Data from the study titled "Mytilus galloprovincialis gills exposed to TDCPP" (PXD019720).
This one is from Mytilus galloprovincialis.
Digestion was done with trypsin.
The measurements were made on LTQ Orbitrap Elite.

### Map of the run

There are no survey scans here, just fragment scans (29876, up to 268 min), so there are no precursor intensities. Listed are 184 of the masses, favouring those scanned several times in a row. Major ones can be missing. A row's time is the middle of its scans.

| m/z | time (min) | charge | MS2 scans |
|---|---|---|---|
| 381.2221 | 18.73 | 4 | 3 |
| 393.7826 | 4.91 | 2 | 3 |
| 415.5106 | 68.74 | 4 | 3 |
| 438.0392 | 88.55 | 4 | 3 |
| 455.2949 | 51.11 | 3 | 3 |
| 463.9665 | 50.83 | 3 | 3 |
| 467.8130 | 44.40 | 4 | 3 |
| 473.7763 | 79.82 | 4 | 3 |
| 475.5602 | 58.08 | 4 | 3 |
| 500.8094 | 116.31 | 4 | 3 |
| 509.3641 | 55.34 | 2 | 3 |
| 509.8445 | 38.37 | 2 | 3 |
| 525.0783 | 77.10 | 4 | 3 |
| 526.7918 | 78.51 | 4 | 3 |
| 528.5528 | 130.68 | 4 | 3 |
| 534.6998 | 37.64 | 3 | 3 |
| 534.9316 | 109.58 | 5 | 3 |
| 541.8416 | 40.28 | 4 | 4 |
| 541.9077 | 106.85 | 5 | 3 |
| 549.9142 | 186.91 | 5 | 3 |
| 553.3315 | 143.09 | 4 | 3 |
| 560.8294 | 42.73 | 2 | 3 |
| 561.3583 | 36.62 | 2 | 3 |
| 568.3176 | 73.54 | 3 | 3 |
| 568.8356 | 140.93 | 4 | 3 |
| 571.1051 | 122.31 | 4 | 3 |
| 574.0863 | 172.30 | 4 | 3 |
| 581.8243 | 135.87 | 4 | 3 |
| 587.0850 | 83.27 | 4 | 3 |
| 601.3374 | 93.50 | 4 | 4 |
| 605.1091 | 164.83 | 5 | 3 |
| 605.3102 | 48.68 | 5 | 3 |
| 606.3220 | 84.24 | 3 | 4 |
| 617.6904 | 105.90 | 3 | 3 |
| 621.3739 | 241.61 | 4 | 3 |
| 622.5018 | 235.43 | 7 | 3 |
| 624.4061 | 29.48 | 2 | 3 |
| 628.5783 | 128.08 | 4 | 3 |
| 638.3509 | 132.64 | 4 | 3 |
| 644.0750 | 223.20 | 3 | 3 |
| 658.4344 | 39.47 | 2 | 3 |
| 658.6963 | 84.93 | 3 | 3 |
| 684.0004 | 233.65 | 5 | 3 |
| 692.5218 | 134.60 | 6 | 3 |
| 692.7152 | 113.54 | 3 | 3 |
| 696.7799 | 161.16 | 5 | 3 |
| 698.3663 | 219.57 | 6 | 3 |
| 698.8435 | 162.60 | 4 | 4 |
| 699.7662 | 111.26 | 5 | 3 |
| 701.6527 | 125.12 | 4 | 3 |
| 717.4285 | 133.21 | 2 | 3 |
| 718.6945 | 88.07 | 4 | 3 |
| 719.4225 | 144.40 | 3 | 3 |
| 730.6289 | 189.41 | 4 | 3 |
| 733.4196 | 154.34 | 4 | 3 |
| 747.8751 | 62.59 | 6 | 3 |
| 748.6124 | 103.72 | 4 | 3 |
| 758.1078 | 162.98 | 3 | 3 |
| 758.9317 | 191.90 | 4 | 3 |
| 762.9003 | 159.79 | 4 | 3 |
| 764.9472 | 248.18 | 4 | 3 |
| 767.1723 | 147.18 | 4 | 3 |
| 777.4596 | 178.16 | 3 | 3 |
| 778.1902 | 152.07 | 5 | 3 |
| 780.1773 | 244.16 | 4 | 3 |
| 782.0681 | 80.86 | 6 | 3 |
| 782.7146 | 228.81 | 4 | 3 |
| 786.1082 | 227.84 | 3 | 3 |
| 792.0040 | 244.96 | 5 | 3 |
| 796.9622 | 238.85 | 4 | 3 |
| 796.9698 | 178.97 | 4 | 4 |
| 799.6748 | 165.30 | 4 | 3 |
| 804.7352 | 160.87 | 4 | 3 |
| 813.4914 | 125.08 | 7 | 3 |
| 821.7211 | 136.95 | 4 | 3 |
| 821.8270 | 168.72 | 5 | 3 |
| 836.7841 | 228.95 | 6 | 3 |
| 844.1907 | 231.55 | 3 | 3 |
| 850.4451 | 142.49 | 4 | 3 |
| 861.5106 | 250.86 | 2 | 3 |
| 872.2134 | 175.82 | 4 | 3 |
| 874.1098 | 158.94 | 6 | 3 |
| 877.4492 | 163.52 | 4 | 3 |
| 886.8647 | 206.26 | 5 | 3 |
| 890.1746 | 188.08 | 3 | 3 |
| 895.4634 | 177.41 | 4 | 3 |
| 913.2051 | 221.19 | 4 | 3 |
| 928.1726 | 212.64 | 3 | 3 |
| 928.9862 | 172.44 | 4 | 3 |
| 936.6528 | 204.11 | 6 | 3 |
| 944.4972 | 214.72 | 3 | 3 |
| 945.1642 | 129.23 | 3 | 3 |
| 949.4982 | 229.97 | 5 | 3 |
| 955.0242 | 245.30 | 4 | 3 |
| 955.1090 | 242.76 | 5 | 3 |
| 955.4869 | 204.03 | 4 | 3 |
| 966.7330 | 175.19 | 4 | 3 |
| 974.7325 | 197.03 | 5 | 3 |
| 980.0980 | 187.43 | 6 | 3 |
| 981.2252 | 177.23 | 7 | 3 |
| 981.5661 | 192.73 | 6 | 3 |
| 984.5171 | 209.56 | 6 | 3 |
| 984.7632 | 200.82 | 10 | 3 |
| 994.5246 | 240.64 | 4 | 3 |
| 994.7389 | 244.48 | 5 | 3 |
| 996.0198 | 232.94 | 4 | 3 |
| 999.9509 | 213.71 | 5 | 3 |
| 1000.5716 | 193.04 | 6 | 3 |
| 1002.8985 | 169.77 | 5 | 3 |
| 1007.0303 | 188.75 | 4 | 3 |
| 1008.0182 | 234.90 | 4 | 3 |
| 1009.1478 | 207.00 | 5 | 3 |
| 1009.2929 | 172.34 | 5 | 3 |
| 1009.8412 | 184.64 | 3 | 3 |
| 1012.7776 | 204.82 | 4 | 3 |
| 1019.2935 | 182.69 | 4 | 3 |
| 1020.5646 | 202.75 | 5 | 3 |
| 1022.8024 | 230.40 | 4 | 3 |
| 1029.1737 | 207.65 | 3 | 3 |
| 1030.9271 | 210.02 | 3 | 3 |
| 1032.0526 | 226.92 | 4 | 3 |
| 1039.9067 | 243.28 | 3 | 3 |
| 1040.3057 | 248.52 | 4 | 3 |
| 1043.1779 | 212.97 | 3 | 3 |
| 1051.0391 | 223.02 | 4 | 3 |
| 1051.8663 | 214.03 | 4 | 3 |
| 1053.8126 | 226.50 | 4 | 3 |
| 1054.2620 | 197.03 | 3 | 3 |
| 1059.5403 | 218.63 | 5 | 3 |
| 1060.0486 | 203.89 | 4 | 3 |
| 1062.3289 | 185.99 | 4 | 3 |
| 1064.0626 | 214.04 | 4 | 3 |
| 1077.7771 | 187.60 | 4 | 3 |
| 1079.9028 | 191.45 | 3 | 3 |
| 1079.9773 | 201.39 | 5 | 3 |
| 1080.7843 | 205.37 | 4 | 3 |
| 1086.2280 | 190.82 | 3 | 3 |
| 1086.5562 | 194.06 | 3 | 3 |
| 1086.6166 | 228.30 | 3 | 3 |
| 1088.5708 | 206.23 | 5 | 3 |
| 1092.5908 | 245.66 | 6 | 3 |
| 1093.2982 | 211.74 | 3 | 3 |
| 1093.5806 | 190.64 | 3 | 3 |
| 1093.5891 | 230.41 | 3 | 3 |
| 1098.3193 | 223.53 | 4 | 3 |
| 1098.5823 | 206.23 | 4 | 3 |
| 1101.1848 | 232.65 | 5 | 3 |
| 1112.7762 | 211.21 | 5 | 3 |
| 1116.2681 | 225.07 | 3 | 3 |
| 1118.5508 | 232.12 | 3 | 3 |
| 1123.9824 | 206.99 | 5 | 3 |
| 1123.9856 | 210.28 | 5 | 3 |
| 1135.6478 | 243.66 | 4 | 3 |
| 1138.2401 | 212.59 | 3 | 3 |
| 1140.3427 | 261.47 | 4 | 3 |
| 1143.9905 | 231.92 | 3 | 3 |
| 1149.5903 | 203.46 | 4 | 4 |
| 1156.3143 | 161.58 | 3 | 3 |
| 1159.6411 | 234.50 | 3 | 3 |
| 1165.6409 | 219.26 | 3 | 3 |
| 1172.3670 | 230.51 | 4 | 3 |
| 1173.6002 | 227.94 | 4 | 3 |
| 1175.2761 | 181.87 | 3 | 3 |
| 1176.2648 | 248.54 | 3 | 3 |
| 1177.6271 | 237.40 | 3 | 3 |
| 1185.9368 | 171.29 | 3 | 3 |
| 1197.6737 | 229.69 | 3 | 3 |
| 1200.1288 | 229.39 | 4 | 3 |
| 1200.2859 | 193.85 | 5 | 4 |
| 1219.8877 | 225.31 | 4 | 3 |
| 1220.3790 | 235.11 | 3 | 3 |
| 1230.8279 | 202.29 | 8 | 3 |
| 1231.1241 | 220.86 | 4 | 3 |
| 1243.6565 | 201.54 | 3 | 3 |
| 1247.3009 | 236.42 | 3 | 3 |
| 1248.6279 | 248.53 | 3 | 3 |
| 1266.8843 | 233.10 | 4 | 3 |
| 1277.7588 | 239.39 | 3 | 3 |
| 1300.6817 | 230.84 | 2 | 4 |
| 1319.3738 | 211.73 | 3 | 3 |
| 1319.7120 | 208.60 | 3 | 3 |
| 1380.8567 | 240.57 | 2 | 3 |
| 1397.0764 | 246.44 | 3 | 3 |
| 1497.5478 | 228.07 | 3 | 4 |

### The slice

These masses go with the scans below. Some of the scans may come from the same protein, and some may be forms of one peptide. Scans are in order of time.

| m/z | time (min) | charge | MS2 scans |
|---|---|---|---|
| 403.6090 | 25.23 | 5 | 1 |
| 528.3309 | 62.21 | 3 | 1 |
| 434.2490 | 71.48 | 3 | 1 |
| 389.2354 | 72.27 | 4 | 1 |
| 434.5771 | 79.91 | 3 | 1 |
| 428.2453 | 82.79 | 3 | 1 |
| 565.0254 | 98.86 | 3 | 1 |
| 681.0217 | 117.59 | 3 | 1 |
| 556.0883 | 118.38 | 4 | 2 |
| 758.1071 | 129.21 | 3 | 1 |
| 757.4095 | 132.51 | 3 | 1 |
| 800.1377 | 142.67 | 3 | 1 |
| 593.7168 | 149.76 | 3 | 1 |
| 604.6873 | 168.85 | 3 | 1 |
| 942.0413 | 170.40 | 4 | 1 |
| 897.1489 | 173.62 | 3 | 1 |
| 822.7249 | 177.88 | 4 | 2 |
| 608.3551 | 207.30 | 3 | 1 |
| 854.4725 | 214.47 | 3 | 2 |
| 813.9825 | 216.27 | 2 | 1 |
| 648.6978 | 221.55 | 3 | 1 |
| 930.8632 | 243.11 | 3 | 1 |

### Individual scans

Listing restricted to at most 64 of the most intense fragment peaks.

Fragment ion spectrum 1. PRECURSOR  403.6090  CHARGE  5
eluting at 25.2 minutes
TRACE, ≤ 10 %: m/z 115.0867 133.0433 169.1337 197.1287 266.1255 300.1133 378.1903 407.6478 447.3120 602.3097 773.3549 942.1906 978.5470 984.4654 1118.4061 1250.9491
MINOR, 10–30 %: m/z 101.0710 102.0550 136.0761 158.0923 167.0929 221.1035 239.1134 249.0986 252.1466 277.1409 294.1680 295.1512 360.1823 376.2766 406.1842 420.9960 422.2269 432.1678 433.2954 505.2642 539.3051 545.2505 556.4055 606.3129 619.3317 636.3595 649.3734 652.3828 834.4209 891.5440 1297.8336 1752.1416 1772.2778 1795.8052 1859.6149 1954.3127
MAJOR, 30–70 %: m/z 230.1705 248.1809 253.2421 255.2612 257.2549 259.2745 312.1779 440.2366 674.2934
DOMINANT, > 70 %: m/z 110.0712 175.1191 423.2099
Best candidate: THRPNVELC(cam)RDPVQHR (confidence 99%)
Fragment ions: 101.0710 [imm Q], 102.0550 [imm E], 110.0712 [imm H], 133.0433 [imm C(cam)], 158.0923 [y1-NH3], 169.1337 [internal PV-CO], 175.1191 [y1], 197.1287 [internal PV], 221.1035 [b2-H2O], 239.1134 [b2], 266.1255 [internal QH], 294.1680 [y2-H2O], 295.1512 [y2-NH3], 312.1779 [y2], 378.1903 [b3-NH3], 422.2269 [y3-H2O], 423.2099 [y3-NH3], 432.1678 [internal C(cam)RD], 440.2366 [y3], 505.2642 [internal HRPN], 539.3051 [y4], 545.2505 [internal LC(cam)RD], 606.3129 [b5], 619.3317 [y5-NH3], 636.3595 [y5], 834.4209 [b7]

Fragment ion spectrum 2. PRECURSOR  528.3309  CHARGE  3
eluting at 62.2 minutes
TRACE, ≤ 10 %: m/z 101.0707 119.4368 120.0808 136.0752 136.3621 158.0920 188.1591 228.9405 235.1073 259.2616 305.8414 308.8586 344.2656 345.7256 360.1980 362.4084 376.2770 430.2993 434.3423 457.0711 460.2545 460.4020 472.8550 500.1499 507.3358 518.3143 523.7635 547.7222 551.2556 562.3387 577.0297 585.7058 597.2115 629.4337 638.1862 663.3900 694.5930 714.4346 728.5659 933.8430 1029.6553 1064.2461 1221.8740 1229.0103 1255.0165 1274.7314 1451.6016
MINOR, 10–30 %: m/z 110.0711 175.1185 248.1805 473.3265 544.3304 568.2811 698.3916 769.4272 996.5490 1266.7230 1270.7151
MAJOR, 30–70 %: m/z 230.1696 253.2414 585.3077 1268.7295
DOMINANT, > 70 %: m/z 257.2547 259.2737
Best candidate: (tmt)-K(tmt)QVALPQQGR (confidence 99%)
Fragment ions: 101.0707 [imm Q], 158.0920 [y1-NH3], 175.1185 [y1], 230.1696 [whole tag], 360.1980 [y3], 568.2811 [y5-NH3], 585.3077 [y5], 698.3916 [y6], 769.4272 [y7], 996.5490 [y9]

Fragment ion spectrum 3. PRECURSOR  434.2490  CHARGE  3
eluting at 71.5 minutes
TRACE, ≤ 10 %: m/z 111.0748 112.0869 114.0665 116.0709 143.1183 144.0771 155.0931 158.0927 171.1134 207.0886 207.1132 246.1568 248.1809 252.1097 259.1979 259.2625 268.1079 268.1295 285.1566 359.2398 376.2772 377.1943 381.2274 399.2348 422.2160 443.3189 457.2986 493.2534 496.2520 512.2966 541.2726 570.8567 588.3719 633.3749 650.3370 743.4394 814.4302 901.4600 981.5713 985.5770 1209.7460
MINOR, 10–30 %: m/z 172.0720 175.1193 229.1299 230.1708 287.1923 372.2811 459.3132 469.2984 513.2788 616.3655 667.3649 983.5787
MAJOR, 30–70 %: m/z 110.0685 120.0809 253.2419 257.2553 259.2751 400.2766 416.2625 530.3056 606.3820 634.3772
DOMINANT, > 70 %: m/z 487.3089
Best candidate: (tmt)-GLSFHNGIAR (confidence 99%)
Fragment ions: 112.0869 [imm R-NH3], 120.0809 [imm F], 143.1183 [internal GI-CO], 144.0771 [internal NG-CO], 158.0927 [y1-NH3], 171.1134 [internal GI], 172.0720 [internal NG], 175.1193 [y1], 229.1299 [y2-NH3], 230.1708 [whole tag], 246.1568 [y2], 252.1097 [internal HN], 259.1979 [a1], 285.1566 [internal NGI], 287.1923 [b1], 359.2398 [y3], 372.2811 [a2], 399.2348 [y4-NH3], 400.2766 [b2], 416.2625 [y4], 422.2160 [internal HNGI], 459.3132 [a3], 469.2984 [b3-H2O], 487.3089 [b3], 513.2788 [y5-NH3], 530.3056 [y5], 606.3820 [a4], 616.3655 [b4-H2O], 634.3772 [b4], 650.3370 [y6-NH3], 667.3649 [y6], 814.4302 [y7], 901.4600 [y8]

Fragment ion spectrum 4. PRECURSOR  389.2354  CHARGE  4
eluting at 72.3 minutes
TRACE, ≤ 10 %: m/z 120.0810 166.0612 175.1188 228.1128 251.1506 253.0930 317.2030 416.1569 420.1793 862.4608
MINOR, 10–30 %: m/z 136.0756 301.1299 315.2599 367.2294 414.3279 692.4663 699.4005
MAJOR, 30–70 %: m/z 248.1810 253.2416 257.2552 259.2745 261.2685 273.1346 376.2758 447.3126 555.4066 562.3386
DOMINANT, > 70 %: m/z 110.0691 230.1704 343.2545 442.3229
Best candidate: (tmt)-LVLHYHDAK(tmt) (confidence 99%)
Fragment ions: 110.0691 [imm H], 136.0756 [imm Y], 230.1704 [whole tag], 251.1506 [internal LH], 253.0930 [internal HD], 273.1346 [internal HY-CO], 301.1299 [internal HY], 315.2599 [a1], 343.2545 [b1], 376.2758 [y1], 414.3279 [a2], 416.1569 [internal YHD], 442.3229 [b2], 447.3126 [y2], 555.4066 [b3], 562.3386 [y3], 692.4663 [b4], 699.4005 [y4], 862.4608 [y5]

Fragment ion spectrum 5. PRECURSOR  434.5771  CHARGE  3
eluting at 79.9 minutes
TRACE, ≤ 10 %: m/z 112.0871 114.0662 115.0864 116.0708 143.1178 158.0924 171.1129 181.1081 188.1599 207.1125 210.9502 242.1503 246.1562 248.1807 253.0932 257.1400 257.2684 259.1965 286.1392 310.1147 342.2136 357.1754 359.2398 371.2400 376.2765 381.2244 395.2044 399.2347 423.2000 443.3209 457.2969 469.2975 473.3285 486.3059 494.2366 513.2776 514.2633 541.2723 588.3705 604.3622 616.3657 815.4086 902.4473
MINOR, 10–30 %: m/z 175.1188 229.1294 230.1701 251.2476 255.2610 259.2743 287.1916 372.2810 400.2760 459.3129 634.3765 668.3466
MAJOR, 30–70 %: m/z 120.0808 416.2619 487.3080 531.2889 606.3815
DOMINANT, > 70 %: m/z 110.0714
Compared with scan 3, this peptide measures about 0.98 Da heavier. Shared peaks include that scan's b1, b2, b3, b4, y1, y2, y3 and y4. Moved by the same mass: scan 3's y5 to 531.2889, y6 to 668.3466, y7 to 815.4086, y8 to 902.4473.
Best candidate: (tmt)-GLSFHN(deam)GIAR (confidence 99%)
Fragment ions: 110.0714 [imm H], 112.0871 [imm R-NH3], 120.0808 [imm F], 143.1178 [internal GI-CO], 158.0924 [y1-NH3], 171.1129 [internal GI], 175.1188 [y1], 229.1294 [y2-NH3], 230.1701 [whole tag], 242.1503 [internal GIA], 246.1562 [y2], 253.0932 [internal HN(deam)], 259.1965 [a1], 286.1392 [internal N(deam)GI], 287.1916 [b1], 310.1147 [internal HN(deam)G], 342.2136 [y3-NH3], 357.1754 [internal N(deam)GIA], 359.2398 [y3], 372.2810 [a2], 399.2347 [y4-NH3], 400.2760 [b2], 416.2619 [y4], 423.2000 [internal HN(deam)GI], 459.3129 [a3], 469.2975 [b3-H2O], 487.3080 [b3], 514.2633 [y5-NH3], 531.2889 [y5], 606.3815 [a4], 616.3657 [b4-H2O], 634.3765 [b4], 668.3466 [y6], 815.4086 [y7], 902.4473 [y8]

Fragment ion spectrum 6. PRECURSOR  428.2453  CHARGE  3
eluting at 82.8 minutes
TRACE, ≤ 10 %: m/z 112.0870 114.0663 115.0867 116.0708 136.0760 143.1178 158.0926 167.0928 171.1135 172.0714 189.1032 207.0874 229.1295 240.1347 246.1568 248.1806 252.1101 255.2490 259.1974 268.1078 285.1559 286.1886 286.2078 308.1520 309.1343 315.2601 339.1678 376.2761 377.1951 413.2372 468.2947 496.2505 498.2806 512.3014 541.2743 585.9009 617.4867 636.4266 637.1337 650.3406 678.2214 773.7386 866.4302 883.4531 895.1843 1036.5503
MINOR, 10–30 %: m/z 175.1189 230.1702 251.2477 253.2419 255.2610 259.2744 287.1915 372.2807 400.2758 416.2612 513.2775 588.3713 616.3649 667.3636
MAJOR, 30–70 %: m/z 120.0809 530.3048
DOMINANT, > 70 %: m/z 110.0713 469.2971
Relative to scan 3, the neutral mass is about 18.01 Da lighter. The peaks in common include that scan's b1, b2, y1, y2, y4, y5 and y6. Shifted by that mass: that scan's b3 to 469.2971, b4 to 616.3649, y8 to 883.4531.
Best candidate: (tmt)-GLS(-h2o)FHNGIAR (confidence 90%)
Fragment ions: 110.0713 [imm H], 112.0870 [imm R-NH3], 120.0809 [imm F], 143.1178 [internal GI-CO], 158.0926 [y1-NH3], 171.1135 [internal GI], 172.0714 [internal NG], 175.1189 [y1], 229.1295 [y2-NH3], 230.1702 [whole tag], 246.1568 [y2], 252.1101 [internal HN], 259.1974 [a1], 285.1559 [internal NGI], 287.1915 [b1], 372.2807 [a2], 400.2758 [b2], 416.2612 [y4], 469.2971 [b3], 513.2775 [y5-NH3], 530.3048 [y5], 588.3713 [a4], 616.3649 [b4], 650.3406 [y6-NH3], 667.3636 [y6], 866.4302 [y8-NH3], 883.4531 [y8]

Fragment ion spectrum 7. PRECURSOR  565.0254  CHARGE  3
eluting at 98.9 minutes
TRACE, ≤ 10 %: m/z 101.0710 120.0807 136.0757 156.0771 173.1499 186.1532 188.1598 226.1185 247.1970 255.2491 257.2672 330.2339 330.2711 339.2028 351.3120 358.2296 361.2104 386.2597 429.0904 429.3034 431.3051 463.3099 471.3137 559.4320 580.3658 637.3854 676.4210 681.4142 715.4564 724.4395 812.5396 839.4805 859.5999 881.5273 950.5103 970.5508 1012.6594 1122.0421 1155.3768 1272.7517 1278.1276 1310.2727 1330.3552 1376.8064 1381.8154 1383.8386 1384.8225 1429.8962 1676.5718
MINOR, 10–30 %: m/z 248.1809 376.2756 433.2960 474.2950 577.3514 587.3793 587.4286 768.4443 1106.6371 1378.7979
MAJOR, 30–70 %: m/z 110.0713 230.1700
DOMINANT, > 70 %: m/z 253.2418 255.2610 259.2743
Best candidate: (tmt)-K(tmt)PQLSTFGK(tmt) (confidence 99%)
Fragment ions: 101.0710 [imm Q], 120.0807 [imm F], 230.1700 [whole tag], 376.2756 [y1], 433.2960 [y2], 463.3099 [b4++], 559.4320 [a1], 580.3658 [y3], 587.4286 [b1], 681.4142 [y4], 768.4443 [y5], 812.5396 [b3], 881.5273 [y6], 1012.6594 [b5], 1106.6371 [y8]

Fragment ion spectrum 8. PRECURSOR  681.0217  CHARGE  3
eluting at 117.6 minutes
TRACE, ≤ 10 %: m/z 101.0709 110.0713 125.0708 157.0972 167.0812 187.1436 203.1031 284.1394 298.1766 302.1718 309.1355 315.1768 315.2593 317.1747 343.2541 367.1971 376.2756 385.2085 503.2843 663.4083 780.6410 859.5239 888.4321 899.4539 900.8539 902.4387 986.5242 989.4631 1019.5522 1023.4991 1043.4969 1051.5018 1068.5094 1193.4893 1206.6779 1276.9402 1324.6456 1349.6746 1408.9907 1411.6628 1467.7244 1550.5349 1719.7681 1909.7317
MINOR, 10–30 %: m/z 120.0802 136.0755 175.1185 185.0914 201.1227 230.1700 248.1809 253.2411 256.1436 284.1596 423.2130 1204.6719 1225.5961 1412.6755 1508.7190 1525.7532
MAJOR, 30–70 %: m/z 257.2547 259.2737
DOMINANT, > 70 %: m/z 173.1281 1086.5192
Best candidate: SLTTLPWRPSTYYQTAR (confidence 90%)
Fragment ions: 101.0709 [imm Q], 136.0755 [imm Y], 157.0972 [internal PS-CO], 167.0812 [internal PS-H2O], 173.1281 [a2], 175.1185 [y1], 185.0914 [internal PS], 201.1227 [b2], 203.1031 [internal TT], 256.1436 [internal PW-CO], 284.1394 [internal PW], 284.1596 [b3-H2O], 302.1718 [b3], 385.2085 [b4-H2O], 902.4387 [y7], 989.4631 [y8], 1068.5094 [y9-H2O], 1086.5192 [y9], 1225.5961 [y10-NH3], 1411.6628 [y11-NH3], 1508.7190 [y12-NH3], 1525.7532 [y12]

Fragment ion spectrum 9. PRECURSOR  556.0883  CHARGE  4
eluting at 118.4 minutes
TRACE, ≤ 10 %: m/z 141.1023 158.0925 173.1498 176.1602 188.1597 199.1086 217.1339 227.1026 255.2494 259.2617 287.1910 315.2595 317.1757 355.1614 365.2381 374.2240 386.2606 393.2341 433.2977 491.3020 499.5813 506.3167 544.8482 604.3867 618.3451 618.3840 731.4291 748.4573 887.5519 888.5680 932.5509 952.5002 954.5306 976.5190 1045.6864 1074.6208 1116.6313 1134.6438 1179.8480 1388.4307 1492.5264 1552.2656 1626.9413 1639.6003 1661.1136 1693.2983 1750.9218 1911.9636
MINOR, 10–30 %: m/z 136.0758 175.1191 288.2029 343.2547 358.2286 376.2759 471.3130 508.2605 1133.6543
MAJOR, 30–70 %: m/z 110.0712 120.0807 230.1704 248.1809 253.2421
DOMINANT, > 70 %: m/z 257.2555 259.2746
Best candidate: (tmt)-GSPFIK(tmt)PFDK(tmt)EIR (confidence 90%)
Fragment ions: 120.0807 [imm F], 158.0925 [y1-NH3], 175.1191 [y1], 230.1704 [whole tag], 287.1910 [b1], 288.2029 [y2], 374.2240 [b2], 544.8482 [b6++], 618.3451 [b4], 731.4291 [b5], 1116.6313 [y7-NH3], 1133.6543 [y7]

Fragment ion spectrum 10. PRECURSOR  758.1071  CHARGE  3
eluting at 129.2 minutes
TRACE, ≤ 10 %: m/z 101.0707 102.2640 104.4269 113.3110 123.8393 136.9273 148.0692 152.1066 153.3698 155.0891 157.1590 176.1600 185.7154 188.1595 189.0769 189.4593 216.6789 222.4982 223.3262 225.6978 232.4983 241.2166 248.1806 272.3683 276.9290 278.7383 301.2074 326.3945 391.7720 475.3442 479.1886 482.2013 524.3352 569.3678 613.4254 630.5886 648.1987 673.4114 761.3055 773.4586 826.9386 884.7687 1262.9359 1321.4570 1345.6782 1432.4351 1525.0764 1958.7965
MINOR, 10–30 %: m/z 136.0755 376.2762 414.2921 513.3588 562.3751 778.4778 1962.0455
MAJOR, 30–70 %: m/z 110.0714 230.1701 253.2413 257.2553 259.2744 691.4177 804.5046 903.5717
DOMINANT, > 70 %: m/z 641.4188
Best candidate: (tmt)-ALVQHYSNNIVLESVK(tmt) (confidence 99%)
Fragment ions: 101.0707 [imm Q], 110.0714 [imm H], 136.0755 [imm Y], 230.1701 [whole tag], 301.2074 [b1], 376.2762 [y1], 414.2921 [b2], 475.3442 [y2], 479.1886 [internal YSNN], 513.3588 [b3], 562.3751 [y3], 613.4254 [a4], 641.4188 [b4], 673.4114 [y4-H2O], 691.4177 [y4], 778.4778 [b5], 804.5046 [y5], 903.5717 [y6]

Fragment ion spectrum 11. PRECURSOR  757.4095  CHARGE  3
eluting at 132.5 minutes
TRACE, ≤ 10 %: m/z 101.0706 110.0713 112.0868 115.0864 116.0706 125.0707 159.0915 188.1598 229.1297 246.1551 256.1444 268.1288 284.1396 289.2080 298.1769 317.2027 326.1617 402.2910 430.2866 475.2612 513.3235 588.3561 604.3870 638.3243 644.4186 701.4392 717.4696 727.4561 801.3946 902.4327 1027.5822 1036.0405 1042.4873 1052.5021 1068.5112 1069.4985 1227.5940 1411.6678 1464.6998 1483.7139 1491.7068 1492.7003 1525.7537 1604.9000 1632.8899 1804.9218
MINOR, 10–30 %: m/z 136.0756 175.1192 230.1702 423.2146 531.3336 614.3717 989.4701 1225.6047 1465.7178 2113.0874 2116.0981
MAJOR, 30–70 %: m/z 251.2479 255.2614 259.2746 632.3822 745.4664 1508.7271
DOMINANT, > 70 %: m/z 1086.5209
Against scan 8, the neutral mass is about 229.16 Da heavier. The peaks in common include that scan's y1, y7, y8, y9 and y12. Moved by the same mass: that scan's b2 to 430.2866, b3 to 531.3336.
Best candidate: (tmt)-SLTTLPWRPSTYYQTAR (confidence 99%)
Fragment ions: 101.0706 [imm Q], 112.0868 [imm R-NH3], 136.0756 [imm Y], 159.0915 [imm W], 175.1192 [y1], 229.1297 [y2-NH3], 230.1702 [whole tag], 246.1551 [y2], 256.1444 [internal PW-CO], 284.1396 [internal PW], 289.2080 [a1], 317.2027 [b1], 402.2910 [a2], 430.2866 [b2], 475.2612 [y4], 513.3235 [b3-H2O], 531.3336 [b3], 604.3870 [a4], 614.3717 [b4-H2O], 632.3822 [b4], 638.3243 [y5], 717.4696 [a5], 727.4561 [b5-H2O], 745.4664 [b5], 801.3946 [y6], 902.4327 [y7], 989.4701 [y8], 1068.5112 [y9-H2O], 1069.4985 [y9-NH3], 1086.5209 [y9], 1225.6047 [y10-NH3], 1411.6678 [y11-NH3], 1508.7271 [y12-NH3], 1525.7537 [y12], 1604.9000 [a12], 1632.8899 [b12]

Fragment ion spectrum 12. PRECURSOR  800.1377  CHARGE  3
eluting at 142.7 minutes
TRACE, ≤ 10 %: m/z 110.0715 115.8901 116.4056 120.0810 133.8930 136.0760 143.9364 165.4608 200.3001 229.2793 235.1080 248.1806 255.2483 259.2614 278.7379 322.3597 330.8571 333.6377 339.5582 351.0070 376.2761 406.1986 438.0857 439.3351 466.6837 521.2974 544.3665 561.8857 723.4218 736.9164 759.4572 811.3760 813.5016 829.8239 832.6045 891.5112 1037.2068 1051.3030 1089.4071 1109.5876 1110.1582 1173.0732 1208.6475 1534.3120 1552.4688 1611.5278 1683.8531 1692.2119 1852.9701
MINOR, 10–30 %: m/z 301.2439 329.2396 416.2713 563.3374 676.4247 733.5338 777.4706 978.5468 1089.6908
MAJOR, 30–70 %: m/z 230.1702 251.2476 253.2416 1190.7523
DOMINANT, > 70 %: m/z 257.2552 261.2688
Best candidate: (tmt)-VSFLTNSMVTEQVK(tmt)K(tmt) (confidence 99%)
Fragment ions: 120.0810 [imm F], 230.1702 [whole tag], 301.2439 [a1], 329.2396 [b1], 376.2761 [y1], 416.2713 [b2], 563.3374 [b3], 676.4247 [b4], 733.5338 [y2], 759.4572 [b5-H2O], 777.4706 [b5], 832.6045 [y3], 891.5112 [b6], 978.5468 [b7], 1109.5876 [b8], 1190.7523 [y6], 1208.6475 [b9]

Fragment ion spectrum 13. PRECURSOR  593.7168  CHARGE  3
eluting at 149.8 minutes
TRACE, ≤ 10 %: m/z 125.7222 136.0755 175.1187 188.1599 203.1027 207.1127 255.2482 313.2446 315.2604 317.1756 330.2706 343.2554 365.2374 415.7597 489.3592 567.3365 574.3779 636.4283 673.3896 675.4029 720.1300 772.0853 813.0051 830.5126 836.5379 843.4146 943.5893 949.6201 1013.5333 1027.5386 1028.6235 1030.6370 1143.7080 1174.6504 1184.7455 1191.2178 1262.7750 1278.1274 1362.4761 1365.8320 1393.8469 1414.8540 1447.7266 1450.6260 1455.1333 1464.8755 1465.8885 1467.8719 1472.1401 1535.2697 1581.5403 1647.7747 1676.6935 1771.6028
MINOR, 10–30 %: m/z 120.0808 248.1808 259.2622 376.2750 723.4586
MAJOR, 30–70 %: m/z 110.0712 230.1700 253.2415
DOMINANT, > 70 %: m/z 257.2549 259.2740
Best candidate: (tmt)-K(tmt)QDLLSFIK(tmt) (confidence 99%)
Fragment ions: 120.0808 [imm F], 230.1700 [whole tag], 376.2750 [y1], 415.7597 [b3++], 489.3592 [y2], 636.4283 [y3], 723.4586 [y4], 830.5126 [b3], 836.5379 [y5], 943.5893 [b4], 949.6201 [y6], 1143.7080 [b6]

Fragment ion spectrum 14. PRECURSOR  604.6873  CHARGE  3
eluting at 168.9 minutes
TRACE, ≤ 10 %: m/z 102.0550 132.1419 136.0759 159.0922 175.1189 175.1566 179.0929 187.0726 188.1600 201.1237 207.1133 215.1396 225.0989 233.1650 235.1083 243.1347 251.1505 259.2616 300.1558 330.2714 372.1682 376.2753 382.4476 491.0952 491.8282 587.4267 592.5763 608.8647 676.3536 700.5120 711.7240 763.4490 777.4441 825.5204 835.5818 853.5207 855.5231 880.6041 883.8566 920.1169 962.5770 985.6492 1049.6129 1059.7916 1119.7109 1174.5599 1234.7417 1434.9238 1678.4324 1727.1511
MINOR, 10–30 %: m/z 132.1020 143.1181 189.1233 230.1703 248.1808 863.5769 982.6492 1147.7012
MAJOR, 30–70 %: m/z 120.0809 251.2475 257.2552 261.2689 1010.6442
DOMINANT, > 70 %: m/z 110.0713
Best candidate: (tmt)-K(tmt)LYFHSFLEGL (confidence 99%)
Fragment ions: 102.0550 [imm E], 110.0713 [imm H], 120.0809 [imm F], 132.1020 [y1], 136.0759 [imm Y], 187.0726 [internal EG], 189.1233 [y2], 207.1133 [internal SF-CO], 215.1396 [internal LE-CO], 225.0989 [internal HS], 230.1703 [whole tag], 235.1083 [internal SF], 243.1347 [internal LE], 300.1558 [y3-H2O], 372.1682 [internal FHS], 587.4267 [b1], 608.8647 [b6-H2O++], 700.5120 [b2], 835.5818 [a3], 863.5769 [b3], 982.6492 [a4], 1010.6442 [b4], 1119.7109 [a5], 1147.7012 [b5], 1234.7417 [b6]

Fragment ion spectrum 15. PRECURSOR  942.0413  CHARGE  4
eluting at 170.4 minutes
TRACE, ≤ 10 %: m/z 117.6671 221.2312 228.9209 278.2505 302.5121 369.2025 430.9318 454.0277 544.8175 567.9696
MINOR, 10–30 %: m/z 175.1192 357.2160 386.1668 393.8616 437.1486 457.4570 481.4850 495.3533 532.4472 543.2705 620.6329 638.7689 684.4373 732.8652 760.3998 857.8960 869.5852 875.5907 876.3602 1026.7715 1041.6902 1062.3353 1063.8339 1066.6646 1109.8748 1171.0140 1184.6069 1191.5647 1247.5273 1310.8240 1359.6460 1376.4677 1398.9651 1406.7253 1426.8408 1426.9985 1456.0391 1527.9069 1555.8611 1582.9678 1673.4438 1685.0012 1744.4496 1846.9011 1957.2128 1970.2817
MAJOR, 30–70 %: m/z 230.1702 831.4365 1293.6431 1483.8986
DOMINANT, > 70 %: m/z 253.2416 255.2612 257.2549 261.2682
Best candidate: (tmt)-ENSLSALSFDK(tmt)FQGVTVGGQTVK(tmt)PVTLVR (confidence 90%)
Fragment ions: 175.1192 [y1], 230.1702 [whole tag], 684.4373 [y6], 760.3998 [b5], 831.4365 [b6], 1041.6902 [y7], 1293.6431 [b10], 1483.8986 [y12], 1582.9678 [y13]

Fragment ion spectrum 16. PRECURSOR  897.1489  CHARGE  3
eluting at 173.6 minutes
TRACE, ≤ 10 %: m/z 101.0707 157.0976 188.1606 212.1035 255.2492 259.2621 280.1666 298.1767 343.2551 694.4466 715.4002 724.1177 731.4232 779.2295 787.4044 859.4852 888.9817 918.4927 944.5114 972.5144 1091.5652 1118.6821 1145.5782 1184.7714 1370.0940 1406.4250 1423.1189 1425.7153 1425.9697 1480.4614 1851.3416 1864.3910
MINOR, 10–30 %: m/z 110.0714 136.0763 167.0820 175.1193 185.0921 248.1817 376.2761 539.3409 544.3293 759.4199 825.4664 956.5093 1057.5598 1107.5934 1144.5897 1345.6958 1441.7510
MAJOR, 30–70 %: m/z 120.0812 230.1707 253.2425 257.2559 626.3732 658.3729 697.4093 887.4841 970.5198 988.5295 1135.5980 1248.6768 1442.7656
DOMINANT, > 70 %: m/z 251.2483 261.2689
Best candidate: (tmt)-LGGSNTQTFLPSISTMQASYK(tmt) (confidence 99%)
Fragment ions: 101.0707 [imm Q], 120.0812 [imm F], 136.0763 [imm Y], 157.0976 [internal PS-CO], 167.0820 [internal PS-H2O], 185.0921 [internal PS], 230.1707 [whole tag], 280.1666 [internal LPS-H2O], 298.1767 [internal LPS], 343.2551 [b1], 376.2761 [y1], 539.3409 [y2], 544.3293 [b4], 626.3732 [y3], 658.3729 [b5], 697.4093 [y4], 731.4232 [a6], 759.4199 [b6], 825.4664 [y5], 859.4852 [a7], 887.4841 [b7], 956.5093 [y6], 970.5198 [b8-H2O], 988.5295 [b8], 1057.5598 [y7], 1135.5980 [b9], 1144.5897 [y8], 1145.5782 [y19++], 1248.6768 [b10], 1441.7510 [y11], 1442.7656 [y11 isotope]

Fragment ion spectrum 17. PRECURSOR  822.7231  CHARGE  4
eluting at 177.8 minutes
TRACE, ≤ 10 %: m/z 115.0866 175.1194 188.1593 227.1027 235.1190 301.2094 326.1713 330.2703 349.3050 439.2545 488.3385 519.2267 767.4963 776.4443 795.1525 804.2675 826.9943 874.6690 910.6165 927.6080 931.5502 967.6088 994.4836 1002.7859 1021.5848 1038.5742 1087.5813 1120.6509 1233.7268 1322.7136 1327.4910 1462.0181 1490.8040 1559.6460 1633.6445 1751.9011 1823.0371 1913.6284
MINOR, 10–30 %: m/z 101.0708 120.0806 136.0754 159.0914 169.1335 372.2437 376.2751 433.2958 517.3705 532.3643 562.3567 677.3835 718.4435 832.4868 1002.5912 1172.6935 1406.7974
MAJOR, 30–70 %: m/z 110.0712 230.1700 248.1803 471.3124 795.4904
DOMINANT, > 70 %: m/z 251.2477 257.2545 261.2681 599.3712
Best candidate: (tmt)-AAVQPVPEVLLHNLGNPHGIAVNWVGK(tmt) (confidence 99%)
Fragment ions: 101.0708 [imm Q], 110.0712 [imm H], 159.0914 [imm W], 230.1700 [whole tag], 301.2094 [b1], 326.1713 [internal VPE], 372.2437 [b2], 376.2751 [y1], 433.2958 [y2], 439.2545 [internal PEVL], 471.3124 [b3], 532.3643 [y3], 599.3712 [b4], 718.4435 [y4], 767.4963 [a6], 795.4904 [b6], 832.4868 [y5], 931.5502 [y6], 1002.5912 [y7], 1021.5848 [b8], 1120.6509 [b9], 1172.6935 [y9], 1233.7268 [b10], 1406.7974 [y11]

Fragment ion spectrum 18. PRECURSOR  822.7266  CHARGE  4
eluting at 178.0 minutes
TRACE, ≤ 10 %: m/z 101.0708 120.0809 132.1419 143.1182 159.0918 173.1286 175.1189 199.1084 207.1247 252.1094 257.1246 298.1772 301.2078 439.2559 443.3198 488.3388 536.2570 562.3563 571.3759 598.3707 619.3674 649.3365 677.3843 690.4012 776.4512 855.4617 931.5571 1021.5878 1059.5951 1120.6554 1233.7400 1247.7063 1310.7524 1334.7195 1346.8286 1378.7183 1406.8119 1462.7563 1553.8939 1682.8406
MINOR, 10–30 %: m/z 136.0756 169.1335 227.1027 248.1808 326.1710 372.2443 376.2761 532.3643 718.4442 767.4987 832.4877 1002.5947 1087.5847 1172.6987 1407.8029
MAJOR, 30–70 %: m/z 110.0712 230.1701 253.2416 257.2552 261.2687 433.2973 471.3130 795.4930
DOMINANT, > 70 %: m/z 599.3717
Same precursor as scan 17 and at about the same time. Shared peaks include scan 17's y2, y3, y4, y5, y6, y7, y9 and y11.
Best candidate: (tmt)-AAVQPVPEVLLHNLGNPHGIAVNWVGK(tmt) (confidence 99%)
Fragment ions: 101.0708 [imm Q], 110.0712 [imm H], 159.0918 [imm W], 199.1084 [internal PE-CO], 227.1027 [internal PE], 230.1701 [whole tag], 252.1094 [internal HN], 301.2078 [b1], 326.1710 [internal VPE], 372.2443 [b2], 376.2761 [y1], 433.2973 [y2], 439.2559 [internal PEVL], 443.3198 [a3], 471.3130 [b3], 532.3643 [y3], 571.3759 [a4], 599.3717 [b4], 718.4442 [y4], 767.4987 [a6], 795.4930 [b6], 832.4877 [y5], 931.5571 [y6], 1002.5947 [y7], 1021.5878 [b8], 1120.6554 [b9], 1172.6987 [y9], 1233.7400 [b10], 1346.8286 [b11], 1406.8119 [y11]

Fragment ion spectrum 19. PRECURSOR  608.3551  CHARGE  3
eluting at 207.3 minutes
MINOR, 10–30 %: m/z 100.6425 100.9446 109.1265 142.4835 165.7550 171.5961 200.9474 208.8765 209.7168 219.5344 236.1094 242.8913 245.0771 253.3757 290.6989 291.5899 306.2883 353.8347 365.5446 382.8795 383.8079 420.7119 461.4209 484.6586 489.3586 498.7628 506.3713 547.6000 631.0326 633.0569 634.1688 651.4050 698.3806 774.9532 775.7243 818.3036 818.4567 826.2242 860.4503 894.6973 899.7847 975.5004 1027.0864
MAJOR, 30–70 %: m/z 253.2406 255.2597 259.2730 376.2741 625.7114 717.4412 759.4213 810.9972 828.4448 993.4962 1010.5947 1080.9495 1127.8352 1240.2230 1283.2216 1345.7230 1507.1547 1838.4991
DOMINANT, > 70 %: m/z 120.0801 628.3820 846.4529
Best candidate: (tmt)-LLGDMSFLNNLK(tmt) (confidence 90%)
Fragment ions: 120.0801 [imm F], 376.2741 [y1], 489.3586 [y2], 628.3820 [b4], 717.4412 [y4], 759.4213 [b5], 818.4567 [a6], 828.4448 [b6-H2O], 846.4529 [b6]

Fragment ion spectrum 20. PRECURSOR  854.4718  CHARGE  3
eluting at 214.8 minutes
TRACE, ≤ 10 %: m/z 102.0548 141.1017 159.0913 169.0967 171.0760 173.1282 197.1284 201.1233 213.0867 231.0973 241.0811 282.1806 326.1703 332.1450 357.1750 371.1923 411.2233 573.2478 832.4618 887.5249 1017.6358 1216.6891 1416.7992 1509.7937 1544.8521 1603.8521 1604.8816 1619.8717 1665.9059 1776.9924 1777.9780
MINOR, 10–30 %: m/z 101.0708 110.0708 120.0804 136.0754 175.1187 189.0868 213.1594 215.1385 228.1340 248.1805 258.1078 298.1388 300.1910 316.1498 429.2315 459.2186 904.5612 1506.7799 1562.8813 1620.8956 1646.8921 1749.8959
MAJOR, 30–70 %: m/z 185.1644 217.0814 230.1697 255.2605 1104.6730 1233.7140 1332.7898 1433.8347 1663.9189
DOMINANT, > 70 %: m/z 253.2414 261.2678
Best candidate: LVSEVQEITETVESLQMK(tmt)LR (confidence 99%)
Fragment ions: 101.0708 [imm Q], 102.0548 [imm E], 175.1187 [y1], 185.1644 [a2], 213.1594 [b2], 230.1697 [whole tag], 282.1806 [b3-H2O], 298.1388 [internal VSE-H2O], 300.1910 [b3], 316.1498 [internal VSE], 332.1450 [internal TET], 357.1750 [internal EVQ], 371.1923 [internal QEI], 411.2233 [b4-H2O], 429.2315 [b4], 832.4618 [y12++], 887.5249 [y5-NH3], 904.5612 [y5], 1017.6358 [y6], 1104.6730 [y7], 1216.6891 [y8-NH3], 1233.7140 [y8], 1332.7898 [y9], 1416.7992 [y10-NH3], 1433.8347 [y10], 1544.8521 [y11-H2O], 1562.8813 [y11], 1646.8921 [y12-NH3], 1663.9189 [y12], 1776.9924 [y13]

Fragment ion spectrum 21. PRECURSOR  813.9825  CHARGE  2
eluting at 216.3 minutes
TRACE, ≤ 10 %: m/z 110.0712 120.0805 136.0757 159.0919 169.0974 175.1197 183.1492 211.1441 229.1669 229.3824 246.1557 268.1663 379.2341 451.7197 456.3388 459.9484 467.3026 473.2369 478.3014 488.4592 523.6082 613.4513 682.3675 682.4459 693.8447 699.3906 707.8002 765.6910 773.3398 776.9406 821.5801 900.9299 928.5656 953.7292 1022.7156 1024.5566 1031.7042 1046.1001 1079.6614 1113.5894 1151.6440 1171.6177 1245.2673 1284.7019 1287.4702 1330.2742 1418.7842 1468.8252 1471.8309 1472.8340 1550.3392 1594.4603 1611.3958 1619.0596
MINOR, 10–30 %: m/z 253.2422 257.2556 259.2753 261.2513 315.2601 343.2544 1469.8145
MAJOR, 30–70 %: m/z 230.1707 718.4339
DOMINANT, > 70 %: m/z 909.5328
Best candidate: (tmt)-ILFDPLPAVWAR (confidence 99%)
Fragment ions: 120.0805 [imm F], 159.0919 [imm W], 169.0974 [internal PA], 175.1197 [y1], 183.1492 [internal PL-CO], 211.1441 [internal PL], 230.1707 [whole tag], 246.1557 [y2], 268.1663 [internal PAV], 315.2601 [a1], 343.2544 [b1], 379.2341 [internal PLPA], 456.3388 [b2], 473.2369 [internal LFDP], 478.3014 [internal PLPAV], 682.3675 [y6-NH3], 699.3906 [y6], 718.4339 [b4], 909.5328 [y8], 928.5656 [b6], 1024.5566 [y9], 1171.6177 [y10], 1284.7019 [y11]

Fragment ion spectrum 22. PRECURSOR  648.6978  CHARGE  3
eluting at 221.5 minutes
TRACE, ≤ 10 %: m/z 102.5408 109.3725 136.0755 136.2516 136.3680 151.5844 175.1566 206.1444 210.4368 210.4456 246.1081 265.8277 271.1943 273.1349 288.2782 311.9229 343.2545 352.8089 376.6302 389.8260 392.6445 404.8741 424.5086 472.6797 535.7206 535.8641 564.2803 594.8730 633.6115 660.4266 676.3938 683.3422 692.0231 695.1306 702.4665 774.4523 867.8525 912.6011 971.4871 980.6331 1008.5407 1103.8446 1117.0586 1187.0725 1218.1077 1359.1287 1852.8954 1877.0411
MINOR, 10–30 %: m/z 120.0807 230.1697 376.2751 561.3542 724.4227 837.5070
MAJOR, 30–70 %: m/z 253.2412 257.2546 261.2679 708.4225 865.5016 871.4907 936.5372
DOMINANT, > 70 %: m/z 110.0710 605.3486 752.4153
Best candidate: (tmt)-LFDFLAHYFGQK(tmt) (confidence 75%); else (tmt)-LFDFIAHYFGQK(tmt) (confidence 25%)
These differ only by I and L, which have the same mass.
Fragment ions, taking the likeliest candidate: 110.0710 [imm H], 120.0807 [imm F], 136.0755 [imm Y], 230.1697 [whole tag], 343.2545 [b1], 376.2751 [y1], 561.3542 [y3], 605.3486 [b3], 708.4225 [y4], 724.4227 [a4], 752.4153 [b4], 837.5070 [a5], 865.5016 [b5], 871.4907 [y5], 936.5372 [b6], 1008.5407 [y6]

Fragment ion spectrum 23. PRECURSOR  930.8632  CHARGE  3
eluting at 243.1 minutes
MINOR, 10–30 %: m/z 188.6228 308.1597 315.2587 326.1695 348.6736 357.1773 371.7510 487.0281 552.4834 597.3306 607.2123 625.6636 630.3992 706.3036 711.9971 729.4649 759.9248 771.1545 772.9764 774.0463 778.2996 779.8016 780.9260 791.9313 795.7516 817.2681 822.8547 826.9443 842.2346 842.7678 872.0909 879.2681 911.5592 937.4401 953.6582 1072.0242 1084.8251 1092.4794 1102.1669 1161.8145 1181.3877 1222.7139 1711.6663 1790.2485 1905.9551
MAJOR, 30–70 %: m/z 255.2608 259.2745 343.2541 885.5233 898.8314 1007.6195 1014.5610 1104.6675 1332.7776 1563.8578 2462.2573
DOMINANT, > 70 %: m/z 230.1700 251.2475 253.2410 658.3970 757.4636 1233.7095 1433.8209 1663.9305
Against scan 20, this peptide measures about 229.17 Da heavier. Recurring here: that scan's y7, y8, y9, y10 and y12. Shifted by that mass: scan 20's b4 to 658.3970.
Best candidate: (tmt)-LVSEVQEITETVESLQMK(tmt)LR (confidence 99%)
Fragment ions: 230.1700 [whole tag], 315.2587 [a1], 343.2541 [b1], 357.1773 [internal EVQ], 630.3992 [a4], 658.3970 [b4], 729.4649 [a5], 757.4636 [b5], 885.5233 [b6], 1014.5610 [b7], 1104.6675 [y7], 1233.7095 [y8], 1332.7776 [y9], 1433.8209 [y10], 1663.9305 [y12]

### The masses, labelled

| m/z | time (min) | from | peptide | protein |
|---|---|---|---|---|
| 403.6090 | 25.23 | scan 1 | THRPNVELC(cam)RDPVQHR | Tektin (A0A8B6GHQ1) |
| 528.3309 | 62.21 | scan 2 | (tmt)-K(tmt)QVALPQQGR | C2 domain-containing protein (A0A8B6FZ76) |
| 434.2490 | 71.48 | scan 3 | (tmt)-GLSFHNGIAR | Tektin (A0A8B6GHQ1) |
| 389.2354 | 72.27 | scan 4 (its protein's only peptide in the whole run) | (tmt)-LVLHYHDAK(tmt) | L-dopachrome isomerase (A0A8B6DNR8) (rests on one peptide) |
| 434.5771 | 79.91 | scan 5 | (tmt)-GLSFHN(deam)GIAR | Tektin (A0A8B6GHQ1) |
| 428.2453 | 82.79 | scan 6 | (tmt)-GLS(-h2o)FHNGIAR | Tektin (A0A8B6GHQ1) |
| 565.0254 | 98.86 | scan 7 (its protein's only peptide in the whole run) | (tmt)-K(tmt)PQLSTFGK(tmt) | Tight junction protein 1 (A0A8B6EJM4) (rests on one peptide) |
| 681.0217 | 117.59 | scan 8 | SLTTLPWRPSTYYQTAR | Tektin (A0A8B6GHQ1) |
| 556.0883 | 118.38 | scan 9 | (tmt)-GSPFIK(tmt)PFDK(tmt)EIR | Dynein axonemal heavy chain 7 (A0A8B6FCI2) |
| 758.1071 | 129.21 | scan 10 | (tmt)-ALVQHYSNNIVLESVK(tmt) | Uncharacterized protein (A0A8B6GYD3) |
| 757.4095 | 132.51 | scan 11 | (tmt)-SLTTLPWRPSTYYQTAR | Tektin (A0A8B6GHQ1) |
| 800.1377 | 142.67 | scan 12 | (tmt)-VSFLTNSMVTEQVK(tmt)K(tmt) | C2 domain-containing protein (A0A8B6FZ76) |
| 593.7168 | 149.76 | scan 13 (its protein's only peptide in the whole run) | (tmt)-K(tmt)QDLLSFIK(tmt) | DUF19 domain-containing protein (A0A8B6FF04) (rests on one peptide) |
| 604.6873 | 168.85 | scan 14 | (tmt)-K(tmt)LYFHSFLEGL | Uncharacterized protein (A0A8B6GYD3) |
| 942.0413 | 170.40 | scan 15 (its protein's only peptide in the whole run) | (tmt)-ENSLSALSFDK(tmt)FQGVTVGGQTVK(tmt)PVTLVR | Forkhead box protein K (A0A8B6FRZ6) (rests on one peptide) |
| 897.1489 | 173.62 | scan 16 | (tmt)-LGGSNTQTFLPSISTMQASYK(tmt) | Tektin (A0A8B6GHQ1) |
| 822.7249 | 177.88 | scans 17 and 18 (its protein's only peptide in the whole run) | (tmt)-AAVQPVPEVLLHNLGNPHGIAVNWVGK(tmt) | EGF-like domain-containing protein (A0A8B6BGT3) (rests on one peptide) |
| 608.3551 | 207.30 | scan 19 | (tmt)-LLGDMSFLNNLK(tmt) | Dynein axonemal heavy chain 7 (A0A8B6FCI2) |
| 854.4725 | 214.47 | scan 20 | LVSEVQEITETVESLQMK(tmt)LR | Tektin (A0A8B6GHQ1) |
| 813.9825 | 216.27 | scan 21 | (tmt)-ILFDPLPAVWAR | Dynein axonemal heavy chain 7 (A0A8B6FCI2) |
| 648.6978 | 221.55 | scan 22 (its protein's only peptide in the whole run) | (tmt)-LFDFLAHYFGQK(tmt) (I or L uncertain) | CARD domain-containing protein (A0A8B6DBV6) (rests on one peptide) |
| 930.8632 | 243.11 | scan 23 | (tmt)-LVSEVQEITETVESLQMK(tmt)LR | Tektin (A0A8B6GHQ1) |

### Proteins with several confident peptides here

- Scans 1, 3, 5, 6, 8, 11, 16, 20 and 23: 5 peptides of Tektin (MGAL_10B026084, A0A8B6GHQ1). These scans cover residues 52-72, 86-102, 332-341 and 456-491 of its 541 residues.
- Scans 2 and 12: 2 peptides of C2 domain-containing protein (MGAL_10B067015, A0A8B6FZ76). These scans cover residues 104-113 and 549-563 of its 1446 residues.
- Scans 9, 19 and 21: 3 peptides of Dynein axonemal heavy chain 7 (MGAL_10B016039, A0A8B6FCI2). These scans cover residues 939-951, 2722-2733 and 3930-3941 of its 4006 residues.
- Scans 10 and 14: 2 peptides of Uncharacterized protein (MGAL_10B005902, A0A8B6GYD3). These scans cover residues 773-788 and 987-997 of its 997 residues.